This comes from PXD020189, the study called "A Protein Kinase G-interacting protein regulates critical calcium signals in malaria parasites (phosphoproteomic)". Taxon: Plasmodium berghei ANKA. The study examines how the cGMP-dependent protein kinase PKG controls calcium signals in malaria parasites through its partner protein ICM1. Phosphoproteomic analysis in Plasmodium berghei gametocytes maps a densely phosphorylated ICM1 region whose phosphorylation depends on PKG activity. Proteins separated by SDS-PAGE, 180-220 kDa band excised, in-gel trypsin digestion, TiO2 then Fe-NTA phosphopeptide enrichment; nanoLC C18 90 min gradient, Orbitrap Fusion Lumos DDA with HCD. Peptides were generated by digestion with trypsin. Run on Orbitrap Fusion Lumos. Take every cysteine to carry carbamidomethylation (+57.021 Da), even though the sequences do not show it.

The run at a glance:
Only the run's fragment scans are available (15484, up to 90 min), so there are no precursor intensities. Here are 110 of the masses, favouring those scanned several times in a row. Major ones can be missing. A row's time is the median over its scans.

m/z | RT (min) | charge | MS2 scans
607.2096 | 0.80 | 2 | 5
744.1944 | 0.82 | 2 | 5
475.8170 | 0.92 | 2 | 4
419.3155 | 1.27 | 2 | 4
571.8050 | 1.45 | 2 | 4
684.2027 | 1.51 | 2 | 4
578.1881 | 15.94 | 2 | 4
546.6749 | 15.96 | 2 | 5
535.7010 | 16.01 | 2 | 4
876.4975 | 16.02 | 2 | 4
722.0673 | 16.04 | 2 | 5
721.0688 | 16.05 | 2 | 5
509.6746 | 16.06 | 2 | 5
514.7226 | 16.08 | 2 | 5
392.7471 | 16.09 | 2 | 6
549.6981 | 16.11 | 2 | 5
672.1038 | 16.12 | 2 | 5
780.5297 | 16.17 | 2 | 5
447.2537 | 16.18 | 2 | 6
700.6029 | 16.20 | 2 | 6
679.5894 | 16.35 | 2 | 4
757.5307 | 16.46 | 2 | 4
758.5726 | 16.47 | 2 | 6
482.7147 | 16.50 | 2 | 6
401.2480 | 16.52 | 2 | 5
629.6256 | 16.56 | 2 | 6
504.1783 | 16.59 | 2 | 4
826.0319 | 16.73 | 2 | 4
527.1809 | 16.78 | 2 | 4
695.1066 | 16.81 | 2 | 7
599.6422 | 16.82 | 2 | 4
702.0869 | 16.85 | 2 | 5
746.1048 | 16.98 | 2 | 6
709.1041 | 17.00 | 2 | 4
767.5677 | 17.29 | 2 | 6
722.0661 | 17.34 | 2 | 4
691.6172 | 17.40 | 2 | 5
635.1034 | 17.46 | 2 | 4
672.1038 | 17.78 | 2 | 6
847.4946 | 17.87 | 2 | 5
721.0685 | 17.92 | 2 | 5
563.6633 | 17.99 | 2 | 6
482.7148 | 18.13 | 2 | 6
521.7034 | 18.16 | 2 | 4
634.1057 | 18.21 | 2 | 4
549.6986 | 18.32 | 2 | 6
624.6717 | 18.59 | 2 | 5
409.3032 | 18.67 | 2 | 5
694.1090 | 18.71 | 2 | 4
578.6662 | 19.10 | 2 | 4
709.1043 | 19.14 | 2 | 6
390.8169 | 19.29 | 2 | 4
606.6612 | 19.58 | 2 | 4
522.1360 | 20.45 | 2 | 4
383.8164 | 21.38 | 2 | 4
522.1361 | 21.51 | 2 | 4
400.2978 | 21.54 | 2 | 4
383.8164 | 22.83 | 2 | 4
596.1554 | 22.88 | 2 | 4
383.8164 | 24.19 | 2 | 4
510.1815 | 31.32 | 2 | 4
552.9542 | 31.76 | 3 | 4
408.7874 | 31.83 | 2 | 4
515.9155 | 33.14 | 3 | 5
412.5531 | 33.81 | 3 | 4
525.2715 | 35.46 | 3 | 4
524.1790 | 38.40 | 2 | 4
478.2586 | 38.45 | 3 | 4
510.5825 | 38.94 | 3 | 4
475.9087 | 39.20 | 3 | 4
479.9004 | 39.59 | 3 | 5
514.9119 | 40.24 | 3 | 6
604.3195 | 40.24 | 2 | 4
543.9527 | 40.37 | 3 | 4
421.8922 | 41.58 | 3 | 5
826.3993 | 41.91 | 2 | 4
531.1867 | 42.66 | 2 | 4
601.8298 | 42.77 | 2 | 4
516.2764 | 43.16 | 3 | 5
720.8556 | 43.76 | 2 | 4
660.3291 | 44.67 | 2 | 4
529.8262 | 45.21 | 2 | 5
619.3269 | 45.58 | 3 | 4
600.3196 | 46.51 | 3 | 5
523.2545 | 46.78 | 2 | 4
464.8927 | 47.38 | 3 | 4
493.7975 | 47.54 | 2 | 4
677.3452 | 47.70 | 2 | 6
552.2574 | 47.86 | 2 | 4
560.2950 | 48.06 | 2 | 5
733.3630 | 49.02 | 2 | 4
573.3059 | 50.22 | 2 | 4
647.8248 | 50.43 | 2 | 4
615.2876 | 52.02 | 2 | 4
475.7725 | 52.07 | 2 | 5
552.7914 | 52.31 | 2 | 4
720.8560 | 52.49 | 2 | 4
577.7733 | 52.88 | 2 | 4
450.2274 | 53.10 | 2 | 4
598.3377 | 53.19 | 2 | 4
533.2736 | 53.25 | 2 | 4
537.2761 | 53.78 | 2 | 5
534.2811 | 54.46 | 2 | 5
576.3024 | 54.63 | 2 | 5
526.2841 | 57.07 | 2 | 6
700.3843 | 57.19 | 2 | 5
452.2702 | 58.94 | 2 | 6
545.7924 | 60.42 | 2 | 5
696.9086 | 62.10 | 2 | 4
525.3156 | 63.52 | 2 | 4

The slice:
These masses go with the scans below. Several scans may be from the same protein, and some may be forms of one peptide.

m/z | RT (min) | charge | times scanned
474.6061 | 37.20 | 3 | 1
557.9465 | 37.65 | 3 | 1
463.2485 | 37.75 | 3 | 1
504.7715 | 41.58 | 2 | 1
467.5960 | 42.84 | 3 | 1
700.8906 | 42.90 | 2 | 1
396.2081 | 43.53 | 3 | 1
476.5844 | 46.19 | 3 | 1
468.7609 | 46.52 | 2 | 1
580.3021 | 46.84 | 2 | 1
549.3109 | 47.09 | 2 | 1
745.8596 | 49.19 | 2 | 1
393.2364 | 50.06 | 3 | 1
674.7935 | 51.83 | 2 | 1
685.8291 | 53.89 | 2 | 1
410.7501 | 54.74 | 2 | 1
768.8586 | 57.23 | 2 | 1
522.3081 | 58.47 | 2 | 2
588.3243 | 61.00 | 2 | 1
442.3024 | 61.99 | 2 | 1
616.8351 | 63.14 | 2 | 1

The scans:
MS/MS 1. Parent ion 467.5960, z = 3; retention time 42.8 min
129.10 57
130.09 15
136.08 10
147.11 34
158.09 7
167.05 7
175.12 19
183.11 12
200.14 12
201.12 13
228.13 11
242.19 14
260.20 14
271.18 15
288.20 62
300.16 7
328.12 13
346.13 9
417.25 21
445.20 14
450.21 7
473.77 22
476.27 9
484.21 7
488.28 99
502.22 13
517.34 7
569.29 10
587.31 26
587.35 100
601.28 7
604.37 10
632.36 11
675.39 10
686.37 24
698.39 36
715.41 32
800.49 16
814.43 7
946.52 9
Assignments:
175.12  y(1) +R
288.20  y(2) +L
417.25  y(3) +E
488.28  y(4) +A
587.35  y(5) +V
715.41  y(6) +Q
242.19  b(2) +LK
587.31  b(5) +DTE
686.37  b(6) +V
814.43  b(7) +Q
158.09  y(1)-NH3
271.18  y(2)-NH3
698.39  y(6)-NH3
569.29  b(5)-H2O
200.14  int VQ-CO
228.13  int VQ
300.16  int VAE
328.12  int DTE-H2O
346.13  int DTE
445.20  int DTEV
Sequences that fit:
1) LKDTEVQVAELR, almost certain

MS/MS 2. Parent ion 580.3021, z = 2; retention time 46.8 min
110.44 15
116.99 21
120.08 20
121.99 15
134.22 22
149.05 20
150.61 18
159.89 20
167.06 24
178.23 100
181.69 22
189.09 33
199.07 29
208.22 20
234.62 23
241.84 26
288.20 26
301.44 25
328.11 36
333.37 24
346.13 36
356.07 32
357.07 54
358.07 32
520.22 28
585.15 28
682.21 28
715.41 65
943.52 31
Relative to scan 1, this peptide measures about 241.18 Da lighter. Recurring here: that scan's y(2) and y(6). Moved by the same mass: that scan's b(5) to 346.13 (b(3) here).
Assignments:
288.20  y(2) +LR
715.41  y(6)
943.52  y(8) +EV
346.13  b(3) +DTE
199.07  b(2)-H2O
328.11  b(3)-H2O
189.09  a(2)
Sequences that fit:
1) DTEVQVAELR, more likely than not

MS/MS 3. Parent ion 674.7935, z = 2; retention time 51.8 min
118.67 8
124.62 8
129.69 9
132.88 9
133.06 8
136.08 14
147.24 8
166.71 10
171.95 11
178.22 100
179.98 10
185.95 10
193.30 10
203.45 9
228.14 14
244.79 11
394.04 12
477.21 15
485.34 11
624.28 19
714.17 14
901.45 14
Assignments:
477.21  b(4)
624.28  b(5) +F
Sequences that fit:
1) (pyro)-QVEHFSFDNDK, about even

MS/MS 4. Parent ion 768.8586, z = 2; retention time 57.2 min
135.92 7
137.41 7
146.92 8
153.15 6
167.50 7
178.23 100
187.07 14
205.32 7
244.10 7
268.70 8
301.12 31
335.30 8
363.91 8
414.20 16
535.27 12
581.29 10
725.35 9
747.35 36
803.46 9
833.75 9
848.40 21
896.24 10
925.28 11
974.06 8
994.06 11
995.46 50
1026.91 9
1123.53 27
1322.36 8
Assignments:
535.27  y(4)
747.35  y(6) +PD
848.40  y(7) +T
995.46  y(8) +F
1123.53  y(9) +Q
187.07  b(2) +DA
301.12  b(3) +N
414.20  b(4) +L
Sequences that fit:
1) DANLQFTPDICSR, almost certain

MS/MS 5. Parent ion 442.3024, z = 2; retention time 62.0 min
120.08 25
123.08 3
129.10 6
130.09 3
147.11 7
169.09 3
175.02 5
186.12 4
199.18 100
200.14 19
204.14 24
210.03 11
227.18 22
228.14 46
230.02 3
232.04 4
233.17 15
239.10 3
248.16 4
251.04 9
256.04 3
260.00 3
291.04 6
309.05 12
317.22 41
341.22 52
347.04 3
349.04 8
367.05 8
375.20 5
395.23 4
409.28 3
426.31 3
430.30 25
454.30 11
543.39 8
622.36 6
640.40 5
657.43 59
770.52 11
Assignments:
147.11  y(1) +K
204.14  y(2) +G
317.22  y(3) +L
430.30  y(4) +I
543.39  y(5) +I
657.43  y(6) +N
770.52  y(7) +I
227.18  b(2) +LI
341.22  b(3) +N
454.30  b(4) +I
129.10  y(1)-H2O
130.09  y(1)-NH3
186.12  y(2)-H2O
640.40  y(6)-NH3
199.18  a(2)
426.31  a(4)
200.14  int IN-CO
228.14  int IN
Sequences that fit:
1) LINIILGK, almost certain

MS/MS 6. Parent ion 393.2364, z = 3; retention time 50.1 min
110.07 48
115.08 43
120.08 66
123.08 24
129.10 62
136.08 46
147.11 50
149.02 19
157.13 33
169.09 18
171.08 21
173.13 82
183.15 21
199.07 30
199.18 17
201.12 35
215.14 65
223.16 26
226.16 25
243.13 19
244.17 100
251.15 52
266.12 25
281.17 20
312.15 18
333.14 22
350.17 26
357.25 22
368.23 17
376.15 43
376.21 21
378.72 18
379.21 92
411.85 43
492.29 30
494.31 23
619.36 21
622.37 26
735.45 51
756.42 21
Assignments:
147.11  y(1) +K
244.17  y(2) +P
357.25  y(3) +L
494.31  y(4) +H
622.37  y(5) +Q
735.45  y(6) +I
368.23  y(6)++
243.13  b(2) +IE
129.10  y(1)-H2O
226.16  y(2)-H2O
312.15  b(3)-H2O
215.14  a(2)
379.21  int IQH
492.29  int LIQH
110.07  immonium H
Sequences that fit:
1) IESLIQHLPK, almost certain

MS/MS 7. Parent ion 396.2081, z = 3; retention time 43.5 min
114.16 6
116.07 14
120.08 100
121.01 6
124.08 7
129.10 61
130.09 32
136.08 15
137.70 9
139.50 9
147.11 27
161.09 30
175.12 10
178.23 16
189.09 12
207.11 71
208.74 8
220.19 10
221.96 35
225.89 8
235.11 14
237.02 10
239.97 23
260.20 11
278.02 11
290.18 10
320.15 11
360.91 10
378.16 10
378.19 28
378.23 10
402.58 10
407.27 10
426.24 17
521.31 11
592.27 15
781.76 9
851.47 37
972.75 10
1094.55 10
Assignments:
147.11  y(1) +K
260.20  y(2) +L
407.27  y(3) +F
521.31  y(4) +N
851.47  y(7) +SDK
426.24  y(7)++
189.09  b(2) +TS
129.10  y(1)-H2O
130.09  y(1)-NH3
161.09  a(2)
120.08  immonium F
Sequences that fit:
1) TSFSDKNFLK, almost certain

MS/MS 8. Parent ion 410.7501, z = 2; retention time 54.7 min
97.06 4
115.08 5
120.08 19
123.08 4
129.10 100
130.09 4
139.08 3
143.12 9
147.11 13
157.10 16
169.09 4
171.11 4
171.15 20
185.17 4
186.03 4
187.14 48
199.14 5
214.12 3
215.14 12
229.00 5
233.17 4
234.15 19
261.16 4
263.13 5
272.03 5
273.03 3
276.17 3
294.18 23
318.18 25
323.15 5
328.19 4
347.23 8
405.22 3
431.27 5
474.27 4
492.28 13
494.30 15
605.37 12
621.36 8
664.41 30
Assignments:
147.11  y(1) +K
234.15  y(2) +S
347.23  y(3) +L
494.30  y(4) +F
664.41  y(6) +GI
157.10  b(2) +GV
214.12  b(3) +G
474.27  b(5) +IF
130.09  y(1)-NH3
129.10  a(2)
143.12  int GI-CO
171.11  int GI
233.17  int IF-CO
261.16  int IF
318.18  int GIF
431.27  int GIFL
120.08  immonium F
Sequences that fit:
1) GVGIFLSK, almost certain

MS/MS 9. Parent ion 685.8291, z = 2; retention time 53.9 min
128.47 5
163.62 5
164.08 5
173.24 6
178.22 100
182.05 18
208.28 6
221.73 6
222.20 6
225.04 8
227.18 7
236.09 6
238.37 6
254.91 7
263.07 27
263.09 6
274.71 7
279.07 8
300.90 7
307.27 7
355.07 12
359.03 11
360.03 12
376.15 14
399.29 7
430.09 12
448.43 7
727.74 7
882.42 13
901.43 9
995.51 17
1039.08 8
Assignments:
882.42  y(7)
995.51  y(8) +L
263.07  b(2) +DM(ox)
376.15  b(3) +L
Sequences that fit:
1) DM(ox)LLDQEYLSK, highly likely

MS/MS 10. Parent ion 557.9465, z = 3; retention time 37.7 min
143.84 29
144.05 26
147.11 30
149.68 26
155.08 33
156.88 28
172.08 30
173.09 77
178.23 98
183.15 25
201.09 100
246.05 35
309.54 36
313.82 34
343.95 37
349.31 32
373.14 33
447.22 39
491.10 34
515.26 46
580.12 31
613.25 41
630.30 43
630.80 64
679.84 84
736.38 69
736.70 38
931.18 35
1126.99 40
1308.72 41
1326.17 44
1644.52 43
Assignments:
147.11  y(1) +K
515.26  y(8)++
630.30  y(10)++ +TE
679.84  y(11)++ +V
736.38  y(12)++ +I
201.09  b(2) +AE
173.09  a(2)
630.80  y(10)++ isotope
Sequences that fit:
1) AEIVTEHMIKDEEK, highly likely

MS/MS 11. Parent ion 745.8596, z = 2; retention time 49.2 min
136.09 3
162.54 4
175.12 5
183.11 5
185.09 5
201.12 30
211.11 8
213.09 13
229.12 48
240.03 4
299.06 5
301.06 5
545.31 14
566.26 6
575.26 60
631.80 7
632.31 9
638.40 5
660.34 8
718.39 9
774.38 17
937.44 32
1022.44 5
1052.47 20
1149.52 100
Assignments:
175.12  y(1) +R
545.31  y(4) +EQI
660.34  y(5) +D
774.38  y(6) +N
937.44  y(7) +Y
1052.47  y(8) +D
1149.52  y(9) +P
575.26  y(9)++
631.80  y(10)++ +L
229.12  b(2) +EV
566.26  y(9)-H2O++
211.11  b(2)-H2O
201.12  a(2)
185.09  int PD-CO
213.09  int PD
632.31  y(10)++ isotope
Sequences that fit:
1) EVLPDYNDEQIR, almost certain

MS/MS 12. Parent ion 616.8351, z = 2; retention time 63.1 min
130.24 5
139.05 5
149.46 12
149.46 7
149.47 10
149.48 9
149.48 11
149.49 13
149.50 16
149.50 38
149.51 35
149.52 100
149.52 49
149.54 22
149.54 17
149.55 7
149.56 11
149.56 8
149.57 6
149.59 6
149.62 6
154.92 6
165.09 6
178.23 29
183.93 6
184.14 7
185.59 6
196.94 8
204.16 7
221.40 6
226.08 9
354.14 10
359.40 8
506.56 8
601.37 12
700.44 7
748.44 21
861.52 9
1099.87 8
Assignments:
601.37  y(5)
748.44  y(6) +F
861.52  y(7) +L
226.08  b(2)-H2O
354.14  b(3)-H2O
Sequences that fit:
1) ENQLFNNLLK, highly likely

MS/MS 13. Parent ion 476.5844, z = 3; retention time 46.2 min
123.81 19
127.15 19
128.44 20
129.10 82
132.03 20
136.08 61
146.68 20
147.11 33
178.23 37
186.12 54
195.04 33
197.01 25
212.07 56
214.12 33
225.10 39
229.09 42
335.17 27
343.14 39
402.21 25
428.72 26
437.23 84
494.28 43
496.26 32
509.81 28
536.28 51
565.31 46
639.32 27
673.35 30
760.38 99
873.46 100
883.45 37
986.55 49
Assignments:
147.11  y(1) +K
536.28  y(5)
673.35  y(6) +H
760.38  y(7) +S
873.46  y(8) +L
437.23  y(8)++
986.55  y(9) +I
229.09  b(2) +NN
343.14  b(3) +N
129.10  y(1)-H2O
428.72  y(8)-NH3++
212.07  b(2)-NH3
186.12  int NV-CO
214.12  int NV
225.10  int SH
Sequences that fit:
1) NNNVILSHFGANK, almost certain

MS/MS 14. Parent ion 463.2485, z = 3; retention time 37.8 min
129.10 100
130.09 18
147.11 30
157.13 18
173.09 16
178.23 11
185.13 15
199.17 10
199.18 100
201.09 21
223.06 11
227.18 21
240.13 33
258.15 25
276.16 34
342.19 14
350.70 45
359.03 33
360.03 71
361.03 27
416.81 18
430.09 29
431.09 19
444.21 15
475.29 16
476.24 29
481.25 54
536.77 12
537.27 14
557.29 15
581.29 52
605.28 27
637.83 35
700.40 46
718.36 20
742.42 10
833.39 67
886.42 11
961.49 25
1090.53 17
Assignments:
147.11  y(1) +K
276.16  y(2) +E
476.24  y(4) +AE
605.28  y(5) +E
718.36  y(6) +I
833.39  y(7) +D
961.49  y(8) +K
481.25  y(8)++
1090.53  y(9) +E
581.29  y(10)++ +A
637.83  y(11)++ +L
227.18  b(2) +IL
129.10  y(1)-H2O
130.09  y(1)-NH3
258.15  y(2)-H2O
536.77  y(9)-H2O++
199.18  a(2)
157.13  int LA-CO
173.09  int AE-CO
185.13  int LA
201.09  int AE
444.21  int AEKD
537.27  y(9)-H2O++ isotope
Sequences that fit:
1) ILAEKDIEAEEK, almost certain

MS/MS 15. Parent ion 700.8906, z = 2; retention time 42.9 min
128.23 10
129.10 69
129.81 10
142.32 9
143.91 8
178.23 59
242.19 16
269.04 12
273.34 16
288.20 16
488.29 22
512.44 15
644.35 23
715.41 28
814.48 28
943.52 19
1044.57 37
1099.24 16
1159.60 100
The same neutral mass as scan 1, in a different charge state and at about the same time. The peaks in common include that scan's b(2), y(2), y(4) and y(6).
Assignments:
288.20  y(2) +LR
488.29  y(4) +AE
715.41  y(6) +QV
814.48  y(7) +V
943.52  y(8) +E
1044.57  y(9) +T
1159.60  y(10) +D
644.35  y(11)++ +K
242.19  b(2) +LK
Sequences that fit:
1) LKDTEVQVAELR, almost certain

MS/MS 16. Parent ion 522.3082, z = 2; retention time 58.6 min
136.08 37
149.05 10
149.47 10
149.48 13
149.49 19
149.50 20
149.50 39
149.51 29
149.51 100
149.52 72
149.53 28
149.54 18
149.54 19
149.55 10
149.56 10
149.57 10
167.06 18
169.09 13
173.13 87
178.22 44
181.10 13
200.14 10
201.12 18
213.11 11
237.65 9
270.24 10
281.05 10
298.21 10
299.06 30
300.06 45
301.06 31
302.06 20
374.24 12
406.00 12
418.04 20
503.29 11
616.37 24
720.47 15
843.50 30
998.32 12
Assignments:
374.24  y(3) +NLK
503.29  y(4) +E
616.37  y(5) +I
843.50  y(7) +NL
201.12  b(2) +SI
173.13  a(2)
Sequences that fit:
1) SINLIENLK, almost certain

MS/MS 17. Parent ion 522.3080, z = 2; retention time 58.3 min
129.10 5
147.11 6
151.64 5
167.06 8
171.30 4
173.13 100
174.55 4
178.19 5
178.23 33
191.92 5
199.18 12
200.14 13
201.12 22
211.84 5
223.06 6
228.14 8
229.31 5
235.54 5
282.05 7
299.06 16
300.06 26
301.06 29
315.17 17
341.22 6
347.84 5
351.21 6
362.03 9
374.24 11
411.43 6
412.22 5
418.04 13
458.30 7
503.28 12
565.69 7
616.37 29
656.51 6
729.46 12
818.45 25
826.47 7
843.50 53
The same precursor as scan 16 and at about the same time. Recurring here: scan 16's b(2), y(3), y(4), y(5) and y(7).
Assignments:
147.11  y(1) +K
374.24  y(3) +NL
503.28  y(4) +E
616.37  y(5) +I
729.46  y(6) +L
843.50  y(7) +N
201.12  b(2) +SI
315.17  b(3) +N
129.10  y(1)-H2O
826.47  y(7)-NH3
173.13  a(2)
200.14  int IN-CO
228.14  int IN
341.22  int INL
Sequences that fit:
1) SINLIENLK, almost certain

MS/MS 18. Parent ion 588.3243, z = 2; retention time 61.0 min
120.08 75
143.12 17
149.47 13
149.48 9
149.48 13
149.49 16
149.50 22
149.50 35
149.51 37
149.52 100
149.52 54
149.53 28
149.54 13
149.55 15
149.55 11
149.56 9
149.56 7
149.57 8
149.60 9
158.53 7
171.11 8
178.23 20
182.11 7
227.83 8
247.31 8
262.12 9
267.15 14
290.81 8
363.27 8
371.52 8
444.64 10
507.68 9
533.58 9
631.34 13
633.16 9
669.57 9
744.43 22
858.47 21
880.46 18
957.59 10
Assignments:
631.34  y(5)
744.43  y(6) +L
858.47  y(7) +N
171.11  b(2) +GL
143.12  a(2)
120.08  immonium F
Sequences that fit:
1) GLFNLEQNIK, highly likely

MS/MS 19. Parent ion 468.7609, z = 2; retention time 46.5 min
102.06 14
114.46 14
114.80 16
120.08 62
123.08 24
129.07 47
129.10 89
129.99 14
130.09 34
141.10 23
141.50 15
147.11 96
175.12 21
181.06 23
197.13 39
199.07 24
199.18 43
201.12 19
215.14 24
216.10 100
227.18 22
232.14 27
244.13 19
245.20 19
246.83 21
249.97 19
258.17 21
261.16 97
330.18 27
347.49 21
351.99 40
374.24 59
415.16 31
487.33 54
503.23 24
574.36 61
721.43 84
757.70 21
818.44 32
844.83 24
Assignments:
147.11  y(1) +K
261.16  y(2) +N
374.24  y(3) +I
487.33  y(4) +I
574.36  y(5) +S
721.43  y(6) +F
216.10  b(2) +TN
129.10  y(1)-H2O
130.09  y(1)-NH3
244.13  y(2)-NH3
818.44  y(7)-NH3
199.07  b(2)-NH3
199.18  int II-CO
201.12  int SI
227.18  int II
120.08  immonium F
Sequences that fit:
1) TNFSIINK, almost certain

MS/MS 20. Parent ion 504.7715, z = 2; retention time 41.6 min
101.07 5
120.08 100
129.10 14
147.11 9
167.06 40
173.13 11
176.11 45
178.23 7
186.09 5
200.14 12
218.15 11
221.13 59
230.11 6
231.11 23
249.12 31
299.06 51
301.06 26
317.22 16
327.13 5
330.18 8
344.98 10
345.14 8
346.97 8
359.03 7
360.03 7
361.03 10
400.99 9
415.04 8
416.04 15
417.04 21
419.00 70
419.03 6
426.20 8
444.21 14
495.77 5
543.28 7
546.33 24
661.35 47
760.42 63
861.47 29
Assignments:
147.11  y(1) +K
218.15  y(2) +A
317.22  y(3) +V
546.33  y(5) +TQ
661.35  y(6) +D
760.42  y(7) +V
861.47  y(8) +T
249.12  b(2) +FT
129.10  y(1)-H2O
200.14  y(2)-H2O
231.11  b(2)-H2O
330.18  b(3)-H2O
221.13  a(2)
495.77  precursor-H2O++
230.11  int TQ
327.13  int DTQ-H2O
345.14  int DTQ
444.21  int VDTQ
101.07  immonium Q
120.08  immonium F
Sequences that fit:
1) FTVDTQVAK, almost certain

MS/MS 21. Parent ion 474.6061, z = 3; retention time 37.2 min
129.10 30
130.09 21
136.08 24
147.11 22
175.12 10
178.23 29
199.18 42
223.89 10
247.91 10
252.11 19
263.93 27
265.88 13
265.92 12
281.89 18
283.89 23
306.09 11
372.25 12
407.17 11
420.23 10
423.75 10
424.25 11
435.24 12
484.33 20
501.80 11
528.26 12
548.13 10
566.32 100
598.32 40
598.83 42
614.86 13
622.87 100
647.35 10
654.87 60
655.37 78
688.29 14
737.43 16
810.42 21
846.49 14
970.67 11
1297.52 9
Assignments:
175.12  y(1) +R
435.24  y(3) +LM(ox)
598.32  y(9)++
654.87  y(10)++ +I
737.43  b(6)
484.33  y(4)-CH4SO
846.49  y(7)-CH4SO
566.32  y(9)-CH4SO++
622.87  y(10)-CH4SO++
199.18  a(2)
598.83  y(9)++ isotope
655.37  y(10)++ isotope
Sequences that fit:
1) IIERPQHLLM(ox)R, almost certain

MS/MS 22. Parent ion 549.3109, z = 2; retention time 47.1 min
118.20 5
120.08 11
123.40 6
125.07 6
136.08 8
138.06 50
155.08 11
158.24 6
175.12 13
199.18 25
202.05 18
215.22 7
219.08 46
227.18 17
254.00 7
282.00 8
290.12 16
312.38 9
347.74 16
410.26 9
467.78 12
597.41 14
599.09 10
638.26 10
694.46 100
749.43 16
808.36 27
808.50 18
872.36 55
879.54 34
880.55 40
Assignments:
175.12  y(1) +R
597.41  y(5)
694.46  y(6) +P
347.74  y(6)++
808.50  y(7) +N
879.54  y(8) +A
219.08  b(2) +AM(ox)
290.12  b(3) +A
155.08  b(2)-CH4SO
199.18  int IL-CO
227.18  int IL
Sequences that fit:
1) AM(ox)ANPPILVR, almost certain

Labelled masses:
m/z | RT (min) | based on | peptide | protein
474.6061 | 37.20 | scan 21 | IIERPQHLLM(ox)R | Ribonucleoside-diphosphate reductase (A0A509AGN9)
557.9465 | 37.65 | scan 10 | AEIVTEHMIKDEEK | Uncharacterized protein (A0A509ARI5)
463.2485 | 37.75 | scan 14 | ILAEKDIEAEEK | Dynein heavy chain, putative (A0A509ADV1)
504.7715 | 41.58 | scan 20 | FTVDTQVAK | Ribonucleoside-diphosphate reductase (A0A509AGN9)
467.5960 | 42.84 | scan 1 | LKDTEVQVAELR | Dynein heavy chain, putative (A0A509ADV1)
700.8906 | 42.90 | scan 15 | LKDTEVQVAELR | Dynein heavy chain, putative (A0A509ADV1)
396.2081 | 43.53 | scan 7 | TSFSDKNFLK | Dynein heavy chain, putative (A0A509ADV1)
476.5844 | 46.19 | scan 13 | NNNVILSHFGANK | Dynein heavy chain, putative (A0A509ADV1)
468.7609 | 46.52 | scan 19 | TNFSIINK | Dynein heavy chain, putative (A0A509ADV1)
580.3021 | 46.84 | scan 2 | DTEVQVAELR (uncertain) | Dynein heavy chain, putative (A0A509ADV1), if the peptide is right
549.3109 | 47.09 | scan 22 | AM(ox)ANPPILVR | Dynein heavy chain, putative (A0A509ADV1)
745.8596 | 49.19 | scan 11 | EVLPDYNDEQIR | Dynein heavy chain, putative (A0A509ADV1)
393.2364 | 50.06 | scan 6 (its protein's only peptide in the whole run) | IESLIQHLPK | Protein transport protein SEC16, putative (A0A509AIH2) (rests on one peptide)
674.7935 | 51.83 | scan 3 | (pyro)-QVEHFSFDNDK (uncertain) | Uncharacterized protein (A0A509ARI5), if the peptide is right
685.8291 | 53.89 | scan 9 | DM(ox)LLDQEYLSK | Dynein heavy chain, putative (A0A509ADV1)
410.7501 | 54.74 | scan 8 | GVGIFLSK | Dynein heavy chain, putative (A0A509ADV1)
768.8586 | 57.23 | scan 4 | DANLQFTPDICSR | Dynein heavy chain, putative (A0A509ADV1)
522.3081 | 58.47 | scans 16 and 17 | SINLIENLK | Dynein heavy chain, putative (A0A509ADV1)
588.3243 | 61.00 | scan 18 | GLFNLEQNIK | Uncharacterized protein (A0A509ARI5)
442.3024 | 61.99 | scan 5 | LINIILGK | Dynein heavy chain, putative (A0A509ADV1)
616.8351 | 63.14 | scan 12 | ENQLFNNLLK | Dynein heavy chain, putative (A0A509ADV1)

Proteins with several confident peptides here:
- Scans 1, 4, 5, 7, 8, 9, 11, 12, 13, 14, 15, 16, 17, 19 and 22: 13 peptides of Dynein heavy chain, putative (PBANKA_0214000, A0A509ADV1). These scans cover residues 3461-3472, 3481-3492, 3562-3571, 3730-3738, 3867-3876, 3938-3950, 4093-4103, 4201-4212, 4316-4323, 4653-4660, 4754-4763, 4891-4903 and 5049-5056 of its 5058 residues. Scan 2 may belong here too.
- Scans 10 and 18: 2 peptides of Uncharacterized protein (PBANKA_1461600, A0A509ARI5). These scans cover residues 671-680 and 691-704 of its 1555 residues. Scan 3 may belong here too.
- Scans 20 and 21: 2 peptides of Ribonucleoside-diphosphate reductase (PBANKA_0611600, A0A509AGN9). These scans cover residues 202-212 and 791-799 of its 847 residues.